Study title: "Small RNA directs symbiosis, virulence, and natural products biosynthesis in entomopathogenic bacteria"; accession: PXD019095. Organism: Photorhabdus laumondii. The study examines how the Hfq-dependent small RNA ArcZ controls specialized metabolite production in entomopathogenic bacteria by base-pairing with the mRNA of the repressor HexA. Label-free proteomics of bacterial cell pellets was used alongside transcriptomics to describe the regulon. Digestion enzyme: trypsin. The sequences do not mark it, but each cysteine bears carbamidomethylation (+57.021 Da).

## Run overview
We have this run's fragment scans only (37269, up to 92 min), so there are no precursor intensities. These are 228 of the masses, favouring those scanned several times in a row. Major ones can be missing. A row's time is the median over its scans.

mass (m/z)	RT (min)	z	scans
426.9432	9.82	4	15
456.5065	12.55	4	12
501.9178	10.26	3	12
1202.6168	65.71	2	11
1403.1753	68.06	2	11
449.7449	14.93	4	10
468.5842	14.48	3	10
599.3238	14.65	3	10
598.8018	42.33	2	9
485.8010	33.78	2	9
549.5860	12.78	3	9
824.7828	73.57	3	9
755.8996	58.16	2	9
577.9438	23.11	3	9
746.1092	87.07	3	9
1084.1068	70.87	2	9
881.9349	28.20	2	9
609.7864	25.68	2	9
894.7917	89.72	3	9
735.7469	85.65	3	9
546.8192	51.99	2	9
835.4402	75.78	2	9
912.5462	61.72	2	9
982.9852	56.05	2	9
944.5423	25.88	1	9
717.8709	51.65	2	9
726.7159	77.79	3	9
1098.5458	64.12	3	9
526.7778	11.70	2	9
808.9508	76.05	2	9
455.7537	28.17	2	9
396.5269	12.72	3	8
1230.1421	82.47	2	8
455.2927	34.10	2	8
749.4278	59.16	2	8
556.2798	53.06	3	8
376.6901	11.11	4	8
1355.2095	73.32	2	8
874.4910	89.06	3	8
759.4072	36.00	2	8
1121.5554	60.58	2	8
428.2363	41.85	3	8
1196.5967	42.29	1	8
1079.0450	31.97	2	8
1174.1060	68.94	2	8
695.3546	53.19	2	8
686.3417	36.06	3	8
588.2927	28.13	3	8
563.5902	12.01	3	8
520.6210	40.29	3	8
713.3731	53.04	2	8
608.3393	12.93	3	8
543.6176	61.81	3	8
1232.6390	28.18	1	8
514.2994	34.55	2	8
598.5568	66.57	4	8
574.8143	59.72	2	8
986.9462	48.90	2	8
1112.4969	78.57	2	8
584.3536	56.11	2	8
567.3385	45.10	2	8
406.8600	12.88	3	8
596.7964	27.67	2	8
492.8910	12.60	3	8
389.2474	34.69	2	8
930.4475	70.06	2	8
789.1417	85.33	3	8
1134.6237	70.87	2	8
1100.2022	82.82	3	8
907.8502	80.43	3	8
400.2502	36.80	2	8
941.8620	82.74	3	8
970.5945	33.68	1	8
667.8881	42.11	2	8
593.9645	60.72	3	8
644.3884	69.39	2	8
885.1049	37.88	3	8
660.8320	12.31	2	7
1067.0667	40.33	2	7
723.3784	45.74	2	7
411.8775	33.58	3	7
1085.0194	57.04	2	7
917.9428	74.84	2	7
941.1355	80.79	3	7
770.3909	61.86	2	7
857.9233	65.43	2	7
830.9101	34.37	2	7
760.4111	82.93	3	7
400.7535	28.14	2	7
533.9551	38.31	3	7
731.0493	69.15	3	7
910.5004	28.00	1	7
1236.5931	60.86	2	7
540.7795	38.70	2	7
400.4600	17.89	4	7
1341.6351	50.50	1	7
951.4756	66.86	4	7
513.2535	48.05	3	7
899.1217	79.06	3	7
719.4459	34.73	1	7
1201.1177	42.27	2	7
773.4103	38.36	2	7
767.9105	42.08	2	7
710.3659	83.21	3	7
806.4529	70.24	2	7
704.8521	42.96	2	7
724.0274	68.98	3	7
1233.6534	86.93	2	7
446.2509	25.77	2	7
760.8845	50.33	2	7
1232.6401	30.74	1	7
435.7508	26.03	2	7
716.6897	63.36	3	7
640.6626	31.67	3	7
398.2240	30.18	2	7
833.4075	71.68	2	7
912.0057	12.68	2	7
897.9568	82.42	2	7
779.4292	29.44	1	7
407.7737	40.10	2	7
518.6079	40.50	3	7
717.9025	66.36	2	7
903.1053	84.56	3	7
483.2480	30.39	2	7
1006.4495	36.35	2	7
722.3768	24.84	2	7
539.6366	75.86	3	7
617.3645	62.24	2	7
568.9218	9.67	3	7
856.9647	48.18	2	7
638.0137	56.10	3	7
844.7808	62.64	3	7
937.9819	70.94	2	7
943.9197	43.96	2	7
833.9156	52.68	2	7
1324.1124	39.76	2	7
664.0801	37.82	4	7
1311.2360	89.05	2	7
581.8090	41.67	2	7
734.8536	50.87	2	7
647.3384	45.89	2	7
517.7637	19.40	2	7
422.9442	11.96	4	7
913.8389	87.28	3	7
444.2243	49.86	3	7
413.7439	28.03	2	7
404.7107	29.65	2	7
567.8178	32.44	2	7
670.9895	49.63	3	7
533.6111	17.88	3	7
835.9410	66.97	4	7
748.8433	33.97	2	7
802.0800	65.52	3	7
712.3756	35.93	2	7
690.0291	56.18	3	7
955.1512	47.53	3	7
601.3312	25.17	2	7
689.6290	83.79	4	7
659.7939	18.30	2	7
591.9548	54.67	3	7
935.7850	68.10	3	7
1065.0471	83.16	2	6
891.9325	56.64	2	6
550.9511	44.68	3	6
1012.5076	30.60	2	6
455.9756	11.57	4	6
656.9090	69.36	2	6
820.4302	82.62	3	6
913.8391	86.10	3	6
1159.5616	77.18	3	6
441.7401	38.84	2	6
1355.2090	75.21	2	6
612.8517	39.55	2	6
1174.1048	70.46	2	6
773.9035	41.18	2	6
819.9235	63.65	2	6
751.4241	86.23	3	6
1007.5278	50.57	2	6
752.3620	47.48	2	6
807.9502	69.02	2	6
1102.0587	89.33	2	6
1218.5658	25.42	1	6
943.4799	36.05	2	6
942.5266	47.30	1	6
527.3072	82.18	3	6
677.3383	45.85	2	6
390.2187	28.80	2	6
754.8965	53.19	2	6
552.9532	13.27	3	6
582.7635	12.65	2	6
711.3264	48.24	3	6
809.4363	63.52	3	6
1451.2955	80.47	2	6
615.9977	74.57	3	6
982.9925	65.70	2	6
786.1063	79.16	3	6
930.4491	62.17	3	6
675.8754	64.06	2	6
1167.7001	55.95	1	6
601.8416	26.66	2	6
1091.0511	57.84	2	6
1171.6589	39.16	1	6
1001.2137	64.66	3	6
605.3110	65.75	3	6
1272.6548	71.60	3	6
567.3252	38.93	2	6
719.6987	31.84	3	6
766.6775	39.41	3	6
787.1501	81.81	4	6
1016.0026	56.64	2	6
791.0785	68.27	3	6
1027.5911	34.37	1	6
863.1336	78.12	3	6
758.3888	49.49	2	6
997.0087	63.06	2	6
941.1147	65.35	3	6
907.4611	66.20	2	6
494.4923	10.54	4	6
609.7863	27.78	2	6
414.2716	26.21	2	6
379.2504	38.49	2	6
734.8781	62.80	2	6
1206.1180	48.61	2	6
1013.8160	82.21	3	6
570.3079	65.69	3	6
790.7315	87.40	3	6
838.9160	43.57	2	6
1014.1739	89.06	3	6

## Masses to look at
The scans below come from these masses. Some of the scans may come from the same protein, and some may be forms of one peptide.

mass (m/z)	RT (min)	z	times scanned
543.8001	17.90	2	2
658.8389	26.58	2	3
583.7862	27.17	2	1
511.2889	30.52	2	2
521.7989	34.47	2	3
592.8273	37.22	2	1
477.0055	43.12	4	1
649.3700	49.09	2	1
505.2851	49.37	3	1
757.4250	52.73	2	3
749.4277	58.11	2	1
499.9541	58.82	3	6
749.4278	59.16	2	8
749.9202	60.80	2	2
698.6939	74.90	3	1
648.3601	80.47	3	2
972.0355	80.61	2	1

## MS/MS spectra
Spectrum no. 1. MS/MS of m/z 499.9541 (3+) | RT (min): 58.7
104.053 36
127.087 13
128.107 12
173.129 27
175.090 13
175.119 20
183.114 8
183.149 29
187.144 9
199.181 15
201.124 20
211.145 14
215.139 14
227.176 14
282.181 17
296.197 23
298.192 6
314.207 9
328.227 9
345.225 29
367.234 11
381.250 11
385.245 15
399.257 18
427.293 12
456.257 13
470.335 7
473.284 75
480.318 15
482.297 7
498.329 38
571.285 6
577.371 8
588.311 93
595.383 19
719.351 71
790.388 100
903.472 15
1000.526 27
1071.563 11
Annotated peaks:
m/z 175.119: y1
m/z 345.225: y3
m/z 473.284: y4
m/z 588.311: y5
m/z 719.351: y6
m/z 790.388: y7
m/z 903.472: y8
m/z 1000.526: y9
m/z 1071.563: y10
m/z 201.124: b2
m/z 314.207: b3
m/z 427.293: b4
m/z 498.329: b5
m/z 595.383: b6
m/z 456.257: y4-NH3
m/z 571.285: y5-NH3
m/z 183.114: b2-H2O
m/z 296.197: b3-H2O
m/z 480.318: b5-H2O
m/z 577.371: b6-H2O
m/z 173.129: a2
m/z 470.335: a5
m/z 183.149: PI-CO internal
m/z 187.144: TL-CO internal
m/z 199.181: LI-CO internal
m/z 211.145: PI internal
m/z 215.139: TL internal
m/z 227.176: LI internal
m/z 282.181: IAP internal
m/z 328.227: TLI internal
m/z 399.257: TLIA internal
m/z 104.053: imm(M)
Sequences that fit: {"VTLIAPIAMDQGLR": "very strong"}

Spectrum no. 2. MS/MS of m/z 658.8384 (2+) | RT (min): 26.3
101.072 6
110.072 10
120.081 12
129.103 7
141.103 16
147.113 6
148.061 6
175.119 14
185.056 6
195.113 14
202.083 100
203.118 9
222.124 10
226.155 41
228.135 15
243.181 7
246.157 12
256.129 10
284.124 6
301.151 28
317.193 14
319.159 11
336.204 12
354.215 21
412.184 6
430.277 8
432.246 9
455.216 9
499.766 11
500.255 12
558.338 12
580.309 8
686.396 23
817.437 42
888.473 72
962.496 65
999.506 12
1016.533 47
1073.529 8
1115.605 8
Annotated peaks:
m/z 175.119: y1
m/z 246.157: y2
m/z 317.193: y3
m/z 430.277: y4
m/z 558.338: y5
m/z 686.396: y6
m/z 817.437: y7
m/z 888.473: y8
m/z 1016.533: y9
m/z 1115.605: y10
m/z 202.083: b2
m/z 301.151: b3
m/z 999.506: y9-NH3
m/z 185.056: b2-NH3
m/z 284.124: b3-NH3
m/z 412.184: b4-NH3
m/z 228.135: VQ internal
m/z 101.072: imm(Q)
Sequences that fit: {"SNVQAMQQLAAR": "very strong"}

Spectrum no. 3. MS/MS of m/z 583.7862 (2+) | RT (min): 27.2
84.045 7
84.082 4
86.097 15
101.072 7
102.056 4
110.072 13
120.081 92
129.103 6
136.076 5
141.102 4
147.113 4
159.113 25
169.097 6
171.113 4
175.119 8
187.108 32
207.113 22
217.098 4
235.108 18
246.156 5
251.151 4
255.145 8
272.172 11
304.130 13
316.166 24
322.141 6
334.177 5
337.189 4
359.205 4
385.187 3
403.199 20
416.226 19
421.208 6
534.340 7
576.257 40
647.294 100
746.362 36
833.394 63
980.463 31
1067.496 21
Annotated peaks:
m/z 175.119: y1
m/z 272.172: y2
m/z 359.205: y3
m/z 416.226: y4
m/z 576.257: y5
m/z 647.294: y6
m/z 746.362: y7
m/z 833.394: y8
m/z 980.463: y9
m/z 1067.496: y10
m/z 187.108: b2
m/z 334.177: b3
m/z 421.208: b4
m/z 255.145: y2-NH3
m/z 169.097: b2-H2O
m/z 316.166: b3-H2O
m/z 403.199: b4-H2O
m/z 159.113: a2
m/z 171.113: VA internal
m/z 207.113: SF-CO internal
m/z 217.098: SF-H2O internal
m/z 235.108: SF internal
m/z 304.130: SFS-H2O internal
m/z 322.141: SFS internal
m/z 120.081: imm(F)
Sequences that fit: {"VSFSVACGSPR": "very strong"}

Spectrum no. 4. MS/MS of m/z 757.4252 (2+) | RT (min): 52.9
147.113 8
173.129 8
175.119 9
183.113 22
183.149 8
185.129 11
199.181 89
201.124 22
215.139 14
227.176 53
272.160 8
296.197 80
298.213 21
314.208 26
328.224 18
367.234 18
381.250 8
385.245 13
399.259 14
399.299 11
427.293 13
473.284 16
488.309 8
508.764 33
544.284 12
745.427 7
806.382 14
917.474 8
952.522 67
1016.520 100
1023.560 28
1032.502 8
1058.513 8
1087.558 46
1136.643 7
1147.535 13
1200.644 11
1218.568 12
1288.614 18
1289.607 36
Compared with scan 1, the neutral mass is about 16.00 Da heavier. Recurring here: scan 1's b2, b3, b4, y1 and y4. Shifted by that mass: that scan's y7 to 806.382, y9 to 1016.520, y10 to 1087.558.
Annotated peaks:
m/z 175.119: y1
m/z 473.284: y4
m/z 806.382: y7
m/z 1016.520: y9
m/z 508.764: y9++
m/z 1087.558: y10
m/z 544.284: y10++
m/z 1200.644: y11
m/z 201.124: b2
m/z 314.208: b3
m/z 427.293: b4
m/z 952.522: y9-CH4SO
m/z 1136.643: y11-CH4SO
m/z 183.113: b2-H2O
m/z 296.197: b3-H2O
m/z 1023.560: b10-H2O
m/z 173.129: a2
m/z 399.299: a4
m/z 185.129: IA internal
m/z 199.181: LI-CO internal
m/z 215.139: TL internal
m/z 227.176: LI internal
m/z 298.213: LIA internal
m/z 328.224: TLI internal
m/z 399.259: TLIA internal
Sequences that fit: {"VTLIAPIAM[+15.9949]DQGLR": "very strong"}

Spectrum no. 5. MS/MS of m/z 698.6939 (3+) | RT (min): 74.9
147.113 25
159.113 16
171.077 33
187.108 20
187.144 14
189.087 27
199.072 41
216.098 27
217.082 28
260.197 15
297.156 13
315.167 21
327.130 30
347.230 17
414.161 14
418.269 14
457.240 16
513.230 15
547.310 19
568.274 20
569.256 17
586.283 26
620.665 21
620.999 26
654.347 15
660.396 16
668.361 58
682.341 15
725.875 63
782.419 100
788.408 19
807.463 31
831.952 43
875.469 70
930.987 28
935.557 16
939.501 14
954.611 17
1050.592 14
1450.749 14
Annotated peaks: none made
Sequences that fit: none found

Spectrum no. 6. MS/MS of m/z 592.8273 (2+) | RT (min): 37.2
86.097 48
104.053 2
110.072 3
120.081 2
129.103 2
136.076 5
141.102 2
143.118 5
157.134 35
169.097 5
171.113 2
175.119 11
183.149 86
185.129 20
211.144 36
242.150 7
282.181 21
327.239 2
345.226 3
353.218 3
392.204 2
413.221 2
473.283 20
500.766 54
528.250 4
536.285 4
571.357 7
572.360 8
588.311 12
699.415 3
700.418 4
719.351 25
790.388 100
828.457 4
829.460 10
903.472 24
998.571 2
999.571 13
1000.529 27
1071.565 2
Against scan 1, the neutral mass is about 313.20 Da lighter. The peaks in common include that scan's y3, y4, y5, y6, y7, y8, y9 and y10. Shifted by that mass: that scan's b5 to 185.129 (b2 here), b6 to 282.181 (b3 here).
Annotated peaks:
m/z 175.119: y1
m/z 345.226: y3
m/z 473.283: y4
m/z 588.311: y5
m/z 719.351: y6
m/z 790.388: y7
m/z 903.472: y8
m/z 1000.529: y9
m/z 500.766: y9++
m/z 1071.565: y10
m/z 536.285: y10++
m/z 185.129: b2
m/z 282.181: b3
m/z 157.134: a2
m/z 141.102: AP-CO internal
m/z 143.118: GL-CO internal
m/z 169.097: AP internal
m/z 171.113: GL internal
m/z 183.149: PI-CO internal
m/z 211.144: PI internal
m/z 353.218: APIA internal
m/z 413.221: PIAM internal
m/z 528.250: PIAMD internal
m/z 86.097: imm(L/I)
m/z 104.053: imm(M)
Sequences that fit: {"IAPIAMDQGLR": "very strong"}

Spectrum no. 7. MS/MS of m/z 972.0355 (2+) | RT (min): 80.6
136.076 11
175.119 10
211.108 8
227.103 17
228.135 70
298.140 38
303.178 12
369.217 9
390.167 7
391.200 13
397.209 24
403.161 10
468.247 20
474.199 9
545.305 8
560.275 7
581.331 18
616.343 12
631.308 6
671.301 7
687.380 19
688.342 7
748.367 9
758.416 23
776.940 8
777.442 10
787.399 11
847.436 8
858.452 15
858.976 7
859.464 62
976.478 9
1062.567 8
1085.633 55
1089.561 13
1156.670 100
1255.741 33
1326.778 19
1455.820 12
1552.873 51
Annotated peaks:
m/z 175.119: y1
m/z 303.178: y3
m/z 545.305: y5
m/z 616.343: y6
m/z 687.380: y7
m/z 758.416: y8
m/z 859.464: y9
m/z 1085.633: y11
m/z 1156.670: y12
m/z 1255.741: y13
m/z 1326.778: y14
m/z 1455.820: y15
m/z 1552.873: y16
m/z 776.940: y16++
m/z 228.135: b2
m/z 391.200: b3
m/z 787.399: b7
m/z 211.108: b2-NH3
m/z 671.301: b6-NH3
m/z 227.103: PE internal
m/z 298.140: PEA internal
m/z 390.167: YPE internal
m/z 397.209: PEAV internal
m/z 468.247: PEAVA internal
m/z 581.331: PEAVAI internal
m/z 136.076: imm(Y)
m/z 777.442: y16++ iso1
Sequences that fit: {"LNYPEAVAIITAAALEGAR": "very strong"}

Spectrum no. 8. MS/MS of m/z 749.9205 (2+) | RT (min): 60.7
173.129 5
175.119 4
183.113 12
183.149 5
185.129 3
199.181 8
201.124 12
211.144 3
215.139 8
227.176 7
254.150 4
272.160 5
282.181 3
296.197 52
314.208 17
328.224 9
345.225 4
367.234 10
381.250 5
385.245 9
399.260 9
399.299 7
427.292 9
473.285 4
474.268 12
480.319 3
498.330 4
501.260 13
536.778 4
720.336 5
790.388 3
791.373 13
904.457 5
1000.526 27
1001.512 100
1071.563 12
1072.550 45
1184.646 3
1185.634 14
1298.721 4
Relative to scan 1, this peptide measures about 0.99 Da heavier. The peaks in common include that scan's b2, b3, b4, b5, y1 and y3. Moved by the same mass: scan 1's y4 to 474.268, y6 to 720.336, y7 to 791.373, y8 to 904.457, y9 to 1001.512.
Annotated peaks:
m/z 175.119: y1
m/z 345.225: y3
m/z 474.268: y4
m/z 720.336: y6
m/z 791.373: y7
m/z 904.457: y8
m/z 1001.512: y9
m/z 501.260: y9++
m/z 1072.550: y10
m/z 536.778: y10++
m/z 1185.634: y11
m/z 1298.721: y12
m/z 201.124: b2
m/z 314.208: b3
m/z 427.292: b4
m/z 498.330: b5
m/z 183.113: b2-H2O
m/z 296.197: b3-H2O
m/z 480.319: b5-H2O
m/z 173.129: a2
m/z 399.299: a4
m/z 183.149: PI-CO internal
m/z 185.129: IA internal
m/z 199.181: LI-CO internal
m/z 211.144: PI internal
m/z 215.139: TL internal
m/z 227.176: LI internal
m/z 282.181: IAP internal
m/z 328.224: TLI internal
m/z 399.260: TLIA internal
Sequences that fit: {"VTLIAPIAMDQ[+0.9840]GLR": "strong"}

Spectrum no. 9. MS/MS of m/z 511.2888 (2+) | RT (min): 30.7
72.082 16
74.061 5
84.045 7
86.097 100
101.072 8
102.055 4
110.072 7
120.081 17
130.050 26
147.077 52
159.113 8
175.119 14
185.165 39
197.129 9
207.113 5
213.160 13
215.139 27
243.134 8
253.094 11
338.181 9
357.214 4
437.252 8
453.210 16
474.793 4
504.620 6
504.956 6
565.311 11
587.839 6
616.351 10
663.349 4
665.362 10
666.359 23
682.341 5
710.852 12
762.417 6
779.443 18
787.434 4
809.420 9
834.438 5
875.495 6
Annotated peaks:
m/z 175.119: y1
m/z 338.181: y2
m/z 437.252: y3
m/z 565.311: y4
m/z 666.359: y5
m/z 779.443: y6
m/z 243.134: b2
m/z 762.417: y6-NH3
m/z 875.495: y7-NH3
m/z 102.055: a1
m/z 215.139: a2
m/z 72.082: imm(V)
m/z 74.061: imm(T)
m/z 84.045: imm(E-H2O)
m/z 86.097: imm(L/I)
m/z 101.072: imm(Q)
Sequences that fit: {"EILTQVYR": "strong", "LVTVHDPIQ": "very weak"}
The evidence is split between these peptides.

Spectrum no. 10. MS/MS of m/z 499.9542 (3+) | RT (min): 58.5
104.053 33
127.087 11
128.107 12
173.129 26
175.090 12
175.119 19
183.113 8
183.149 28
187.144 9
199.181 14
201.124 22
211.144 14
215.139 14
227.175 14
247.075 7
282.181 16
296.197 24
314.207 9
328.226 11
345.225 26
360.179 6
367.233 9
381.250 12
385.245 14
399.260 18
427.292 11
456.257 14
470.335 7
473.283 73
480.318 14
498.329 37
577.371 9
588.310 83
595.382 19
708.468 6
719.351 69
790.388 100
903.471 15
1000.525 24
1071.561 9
The same precursor as scan 1 and at about the same time. The peaks in common include that scan's y3, y4, y5, y6, y7, y8, y9 and y10.
Annotated peaks:
m/z 175.119: y1
m/z 345.225: y3
m/z 473.283: y4
m/z 588.310: y5
m/z 719.351: y6
m/z 360.179: y6++
m/z 790.388: y7
m/z 903.471: y8
m/z 1000.525: y9
m/z 1071.561: y10
m/z 201.124: b2
m/z 314.207: b3
m/z 427.292: b4
m/z 498.329: b5
m/z 595.382: b6
m/z 708.468: b7
m/z 456.257: y4-NH3
m/z 183.113: b2-H2O
m/z 296.197: b3-H2O
m/z 480.318: b5-H2O
m/z 577.371: b6-H2O
m/z 173.129: a2
m/z 470.335: a5
m/z 183.149: PI-CO internal
m/z 187.144: TL-CO internal
m/z 199.181: LI-CO internal
m/z 211.144: PI internal
m/z 215.139: TL internal
m/z 227.175: LI internal
m/z 247.075: MD internal
m/z 282.181: IAP internal
m/z 328.226: TLI internal
m/z 399.260: TLIA internal
m/z 104.053: imm(M)
Sequences that fit: {"VTLIAPIAMDQGLR": "very strong"}

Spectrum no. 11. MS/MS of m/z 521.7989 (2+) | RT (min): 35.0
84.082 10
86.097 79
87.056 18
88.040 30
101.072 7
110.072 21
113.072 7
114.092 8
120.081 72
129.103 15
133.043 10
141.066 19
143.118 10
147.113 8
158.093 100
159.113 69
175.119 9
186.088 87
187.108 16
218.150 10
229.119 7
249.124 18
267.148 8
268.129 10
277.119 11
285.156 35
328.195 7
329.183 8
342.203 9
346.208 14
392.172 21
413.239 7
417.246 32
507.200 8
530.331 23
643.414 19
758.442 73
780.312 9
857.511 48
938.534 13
Annotated peaks:
m/z 147.113: y1
m/z 218.150: y2
m/z 346.208: y3
m/z 417.246: y4
m/z 530.331: y5
m/z 643.414: y6
m/z 758.442: y7
m/z 857.511: y8
m/z 186.088: b2
m/z 285.156: b3
m/z 129.103: y1-H2O
m/z 328.195: y3-H2O
m/z 329.183: y3-NH3
m/z 267.148: b3-H2O
m/z 268.129: b3-NH3
m/z 87.056: a1
m/z 158.093: a2
m/z 229.119: DL internal
m/z 342.203: DLL internal
m/z 413.239: DLLA internal
m/z 84.082: imm(K-NH3)
m/z 86.097: imm(L/I)
m/z 88.040: imm(D)
m/z 101.072: imm(Q)
Sequences that fit: {"NAVDLLAQAK": "very strong"}

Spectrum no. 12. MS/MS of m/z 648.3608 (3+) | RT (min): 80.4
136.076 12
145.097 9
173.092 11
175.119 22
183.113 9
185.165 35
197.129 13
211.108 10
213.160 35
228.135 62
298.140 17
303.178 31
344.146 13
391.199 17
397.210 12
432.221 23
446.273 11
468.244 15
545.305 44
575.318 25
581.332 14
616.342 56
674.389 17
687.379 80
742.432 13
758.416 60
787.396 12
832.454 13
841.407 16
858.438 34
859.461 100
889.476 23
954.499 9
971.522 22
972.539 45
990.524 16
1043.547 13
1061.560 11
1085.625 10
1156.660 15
The same neutral mass as scan 7, at another charge and at about the same time. Shared peaks include that scan's y3, y5, y6, y7, y8, y9, y11 and y12.
Annotated peaks:
m/z 175.119: y1
m/z 303.178: y3
m/z 432.221: y4
m/z 545.305: y5
m/z 616.342: y6
m/z 687.379: y7
m/z 758.416: y8
m/z 859.461: y9
m/z 1085.625: y11
m/z 1156.660: y12
m/z 228.135: b2
m/z 391.199: b3
m/z 787.396: b7
m/z 858.438: b8
m/z 971.522: b9
m/z 211.108: b2-NH3
m/z 841.407: b8-NH3
m/z 954.499: b9-NH3
m/z 145.097: TA-CO internal
m/z 173.092: TA internal
m/z 298.140: PEA internal
m/z 397.210: PEAV internal
m/z 468.244: PEAVA internal
m/z 581.332: PEAVAI internal
m/z 136.076: imm(Y)
Sequences that fit: {"LNYPEAVAIITAAALEGAR": "very strong"}

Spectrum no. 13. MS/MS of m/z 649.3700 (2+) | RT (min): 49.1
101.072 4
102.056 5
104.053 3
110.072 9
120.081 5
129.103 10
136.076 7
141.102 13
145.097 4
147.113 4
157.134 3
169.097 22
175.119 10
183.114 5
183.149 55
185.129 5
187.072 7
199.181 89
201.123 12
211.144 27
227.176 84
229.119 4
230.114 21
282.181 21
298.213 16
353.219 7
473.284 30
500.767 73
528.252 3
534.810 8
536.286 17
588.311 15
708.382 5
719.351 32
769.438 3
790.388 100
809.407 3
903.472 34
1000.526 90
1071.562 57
Relative to scan 6, this peptide measures about 113.09 Da heavier. Recurring here: scan 6's y5, y6, y7, y8, y9, y9++, y10 and y10++. Shifted by that mass: that scan's b2 to 298.213 (b3 here).
Annotated peaks:
m/z 175.119: y1
m/z 473.284: y4
m/z 588.311: y5
m/z 719.351: y6
m/z 790.388: y7
m/z 903.472: y8
m/z 1000.526: y9
m/z 500.767: y9++
m/z 1071.562: y10
m/z 536.286: y10++
m/z 227.176: b2
m/z 298.213: b3
m/z 199.181: a2
m/z 141.102: AP-CO internal
m/z 157.134: IA-CO internal
m/z 169.097: AP internal
m/z 183.149: PI-CO internal
m/z 185.129: IA internal
m/z 211.144: PI internal
m/z 282.181: IAP internal
m/z 353.219: APIA internal
m/z 528.252: PIAMD internal
m/z 101.072: imm(Q)
m/z 104.053: imm(M)
Sequences that fit: {"LIAPIAMDQGLR": "very strong"}

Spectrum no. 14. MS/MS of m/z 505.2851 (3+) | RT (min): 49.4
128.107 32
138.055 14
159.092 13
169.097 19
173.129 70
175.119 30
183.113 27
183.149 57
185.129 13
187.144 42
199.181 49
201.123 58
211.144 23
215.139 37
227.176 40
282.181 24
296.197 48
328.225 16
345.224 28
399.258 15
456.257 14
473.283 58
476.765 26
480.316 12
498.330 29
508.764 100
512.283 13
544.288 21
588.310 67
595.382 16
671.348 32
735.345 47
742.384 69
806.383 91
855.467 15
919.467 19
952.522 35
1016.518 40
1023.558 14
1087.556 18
The same neutral mass as scan 4, in a different charge state, but 4 min earlier. The peaks in common include scan 4's b2, y1, y4, y7, y9, y9++ and y10.
Annotated peaks:
m/z 175.119: y1
m/z 345.224: y3
m/z 473.283: y4
m/z 588.310: y5
m/z 735.345: y6
m/z 806.383: y7
m/z 919.467: y8
m/z 1016.518: y9
m/z 508.764: y9++
m/z 1087.556: y10
m/z 201.123: b2
m/z 498.330: b5
m/z 595.382: b6
m/z 456.257: y4-NH3
m/z 671.348: y6-CH4SO
m/z 742.384: y7-CH4SO
m/z 855.467: y8-CH4SO
m/z 952.522: y9-CH4SO
m/z 476.765: y9-CH4SO++
m/z 183.113: b2-H2O
m/z 296.197: b3-H2O
m/z 480.316: b5-H2O
m/z 1023.558: b10-H2O
m/z 173.129: a2
m/z 169.097: AP internal
m/z 183.149: PI-CO internal
m/z 185.129: IA internal
m/z 187.144: TL-CO internal
m/z 199.181: LI-CO internal
m/z 211.144: PI internal
m/z 215.139: TL internal
m/z 227.176: LI internal
m/z 282.181: IAP internal
m/z 328.225: TLI internal
m/z 399.258: TLIA internal
Sequences that fit: {"VTLIAPIAM[+15.9949]DQGLR": "very strong"}

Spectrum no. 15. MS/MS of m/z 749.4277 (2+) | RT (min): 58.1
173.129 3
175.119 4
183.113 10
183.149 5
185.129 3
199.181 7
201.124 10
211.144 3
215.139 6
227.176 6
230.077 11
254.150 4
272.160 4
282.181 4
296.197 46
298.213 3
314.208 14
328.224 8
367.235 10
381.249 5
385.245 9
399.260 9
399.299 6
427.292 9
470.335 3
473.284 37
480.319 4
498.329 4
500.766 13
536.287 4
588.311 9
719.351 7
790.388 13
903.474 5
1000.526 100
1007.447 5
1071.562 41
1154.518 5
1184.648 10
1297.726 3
Same neutral mass as scan 10, in a different charge state and at about the same time. The peaks in common include that scan's y1, y4, y5, y6, y7, y8, y9 and y10.
Annotated peaks:
m/z 175.119: y1
m/z 473.284: y4
m/z 588.311: y5
m/z 719.351: y6
m/z 790.388: y7
m/z 903.474: y8
m/z 1000.526: y9
m/z 500.766: y9++
m/z 1071.562: y10
m/z 536.287: y10++
m/z 1184.648: y11
m/z 1297.726: y12
m/z 201.124: b2
m/z 314.208: b3
m/z 427.292: b4
m/z 498.329: b5
m/z 183.113: b2-H2O
m/z 296.197: b3-H2O
m/z 480.319: b5-H2O
m/z 173.129: a2
m/z 399.299: a4
m/z 470.335: a5
m/z 183.149: PI-CO internal
m/z 185.129: IA internal
m/z 199.181: LI-CO internal
m/z 211.144: PI internal
m/z 215.139: TL internal
m/z 227.176: LI internal
m/z 282.181: IAP internal
m/z 298.213: LIA internal
m/z 328.224: TLI internal
m/z 399.260: TLIA internal
Sequences that fit: {"VTLIAPIAMDQGLR": "very strong"}

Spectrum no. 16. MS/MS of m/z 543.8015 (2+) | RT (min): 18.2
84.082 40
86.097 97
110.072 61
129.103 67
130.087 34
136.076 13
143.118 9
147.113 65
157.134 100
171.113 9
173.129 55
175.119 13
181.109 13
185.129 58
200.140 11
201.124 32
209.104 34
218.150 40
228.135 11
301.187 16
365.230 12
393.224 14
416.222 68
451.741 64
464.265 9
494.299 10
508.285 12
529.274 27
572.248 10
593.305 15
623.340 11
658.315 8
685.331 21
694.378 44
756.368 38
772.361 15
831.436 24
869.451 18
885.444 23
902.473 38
Annotated peaks:
m/z 147.113: y1
m/z 218.150: y2
m/z 494.299: y4
m/z 623.340: y5
m/z 694.378: y6
m/z 831.436: y7
m/z 416.222: y7++
m/z 902.473: y8
m/z 451.741: y8++
m/z 508.285: y9++
m/z 185.129: b2
m/z 393.224: b4
m/z 464.265: b5
m/z 593.305: b6
m/z 756.368: b7
m/z 869.451: b8
m/z 129.103: y1-H2O
m/z 130.087: y1-NH3
m/z 200.140: y2-H2O
m/z 201.124: y2-NH3
m/z 885.444: y8-NH3
m/z 157.134: a2
m/z 365.230: a4
m/z 181.109: AH-CO internal
m/z 209.104: AH internal
m/z 84.082: imm(K-NH3)
m/z 86.097: imm(L/I)
m/z 110.072: imm(H)
m/z 136.076: imm(Y)
Sequences that fit: {"AIAHAEYLAK": "very strong"}

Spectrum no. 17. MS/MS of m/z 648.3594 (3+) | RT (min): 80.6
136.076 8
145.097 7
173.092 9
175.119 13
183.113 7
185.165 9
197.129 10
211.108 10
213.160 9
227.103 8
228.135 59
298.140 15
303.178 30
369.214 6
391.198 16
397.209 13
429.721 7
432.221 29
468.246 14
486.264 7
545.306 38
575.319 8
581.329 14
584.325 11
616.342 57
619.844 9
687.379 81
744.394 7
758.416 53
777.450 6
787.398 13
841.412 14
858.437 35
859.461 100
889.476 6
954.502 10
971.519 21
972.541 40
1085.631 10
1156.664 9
Same neutral mass as scan 7, at another charge and at about the same time. Recurring here: scan 7's y3, y5, y6, y7, y8, y9, y11 and y12.
Annotated peaks:
m/z 175.119: y1
m/z 303.178: y3
m/z 432.221: y4
m/z 545.306: y5
m/z 616.342: y6
m/z 687.379: y7
m/z 758.416: y8
m/z 859.461: y9
m/z 972.541: y10
m/z 1085.631: y11
m/z 1156.664: y12
m/z 228.135: b2
m/z 391.198: b3
m/z 787.398: b7
m/z 858.437: b8
m/z 971.519: b9
m/z 211.108: b2-NH3
m/z 841.412: b8-NH3
m/z 954.502: b9-NH3
m/z 145.097: TA-CO internal
m/z 173.092: TA internal
m/z 227.103: PE internal
m/z 298.140: PEA internal
m/z 397.209: PEAV internal
m/z 468.246: PEAVA internal
m/z 581.329: PEAVAI internal
m/z 136.076: imm(Y)
Sequences that fit: {"LNYPEAVAIITAAALEGAR": "very strong"}

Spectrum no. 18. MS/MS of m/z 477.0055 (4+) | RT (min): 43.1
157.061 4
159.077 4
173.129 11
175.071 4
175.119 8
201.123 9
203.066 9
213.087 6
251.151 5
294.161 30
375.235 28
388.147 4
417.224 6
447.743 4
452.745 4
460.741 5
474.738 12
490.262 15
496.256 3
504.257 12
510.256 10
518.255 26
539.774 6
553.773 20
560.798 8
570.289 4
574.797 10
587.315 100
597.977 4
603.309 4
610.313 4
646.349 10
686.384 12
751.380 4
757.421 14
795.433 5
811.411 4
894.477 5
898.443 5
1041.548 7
Annotated peaks:
m/z 175.119: y1
m/z 375.235: y3
m/z 490.262: y4
m/z 587.315: y5
m/z 294.161: y5++
m/z 686.384: y6
m/z 757.421: y7
m/z 894.477: y8
m/z 447.743: y8++
m/z 1041.548: y9
m/z 646.349: y11++
m/z 795.433: y14++
m/z 597.977: y16+++
m/z 201.123: b2
m/z 751.380: b7
m/z 574.797: b10++
m/z 610.313: b11++
m/z 570.289: y5-NH3
m/z 173.129: a2
m/z 175.071: SD-CO internal
m/z 203.066: SD internal
m/z 213.087: PD internal
m/z 251.151: IH internal
m/z 388.147: SDAN internal
Sequences that fit: {"LSDANIHLFHAVPDISR": "very strong"}

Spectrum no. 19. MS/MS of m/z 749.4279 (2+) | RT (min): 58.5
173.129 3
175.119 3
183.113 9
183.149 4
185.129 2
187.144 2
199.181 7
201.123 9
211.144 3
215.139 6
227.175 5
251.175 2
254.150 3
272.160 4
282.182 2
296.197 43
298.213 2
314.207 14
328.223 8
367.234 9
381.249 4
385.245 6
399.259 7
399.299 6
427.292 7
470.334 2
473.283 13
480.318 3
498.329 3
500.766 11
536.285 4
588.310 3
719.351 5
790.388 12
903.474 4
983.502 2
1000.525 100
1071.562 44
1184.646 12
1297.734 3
Same precursor as scan 15 and at about the same time. The peaks in common include scan 15's y7, y8, y9, y9++, y10, y10++, y11 and y12.
Annotated peaks:
m/z 175.119: y1
m/z 473.283: y4
m/z 588.310: y5
m/z 719.351: y6
m/z 790.388: y7
m/z 903.474: y8
m/z 1000.525: y9
m/z 500.766: y9++
m/z 1071.562: y10
m/z 536.285: y10++
m/z 1184.646: y11
m/z 1297.734: y12
m/z 201.123: b2
m/z 314.207: b3
m/z 427.292: b4
m/z 498.329: b5
m/z 983.502: y9-NH3
m/z 183.113: b2-H2O
m/z 296.197: b3-H2O
m/z 480.318: b5-H2O
m/z 173.129: a2
m/z 399.299: a4
m/z 470.334: a5
m/z 183.149: PI-CO internal
m/z 185.129: IA internal
m/z 187.144: TL-CO internal
m/z 199.181: LI-CO internal
m/z 211.144: PI internal
m/z 215.139: TL internal
m/z 227.175: LI internal
m/z 282.182: IAP internal
m/z 298.213: LIA internal
m/z 328.223: TLI internal
m/z 399.259: TLIA internal
Sequences that fit: {"VTLIAPIAMDQGLR": "very strong"}

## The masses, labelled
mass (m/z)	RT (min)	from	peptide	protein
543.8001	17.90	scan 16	AIAHAEYLAK	Universal stress protein (A0A6L9JM63)
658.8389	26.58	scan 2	SNVQAMQQLAAR	SIS domain-containing protein (A0A6L9JLR2)
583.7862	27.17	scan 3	VSFSVACGSPR	Universal stress protein (A0A6L9JM63)
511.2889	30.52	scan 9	EILTQVYR	hemC
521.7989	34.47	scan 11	NAVDLLAQAK	SIS domain-containing protein (A0A6L9JLR2)
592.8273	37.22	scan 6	IAPIAMDQGLR	tuf1 (or a close relative)
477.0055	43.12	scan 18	LSDANIHLFHAVPDISR	Universal stress protein (A0A6L9JM63)
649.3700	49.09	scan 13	LIAPIAMDQGLR	tuf1 (or a close relative)
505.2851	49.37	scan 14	VTLIAPIAM[+15.9949]DQGLR	tuf1 (or a close relative)
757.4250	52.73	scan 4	VTLIAPIAM[+15.9949]DQGLR	tuf1 (or a close relative)
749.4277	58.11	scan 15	VTLIAPIAMDQGLR	tuf1 (or a close relative)
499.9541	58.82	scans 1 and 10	VTLIAPIAMDQGLR	tuf1 (or a close relative)
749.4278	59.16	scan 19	VTLIAPIAMDQGLR	tuf1 (or a close relative)
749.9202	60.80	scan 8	VTLIAPIAMDQ[+0.9840]GLR	tuf1 (or a close relative)
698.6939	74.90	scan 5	unknown	-
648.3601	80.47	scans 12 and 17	LNYPEAVAIITAAALEGAR	ureA
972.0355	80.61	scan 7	LNYPEAVAIITAAALEGAR	ureA

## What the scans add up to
- Scans 1, 4, 6, 8, 10, 13, 14, 15 and 19: 3 peptides of Elongation factor Tu 1 (tuf1, Q7N9B1). These scans cover residues 361-374 of its 394 residues. Each could also come from a close relative.
- Scans 2 and 11: 2 peptides of SIS domain-containing protein (GPY51_00100, A0A6L9JLR2). These scans cover residues 118-129 and 137-146 of its 277 residues.
- Scans 3, 16 and 18: 3 peptides of Universal stress protein (GPY51_08185, A0A6L9JM63). These scans cover residues 20-46 and 87-97 of its 145 residues.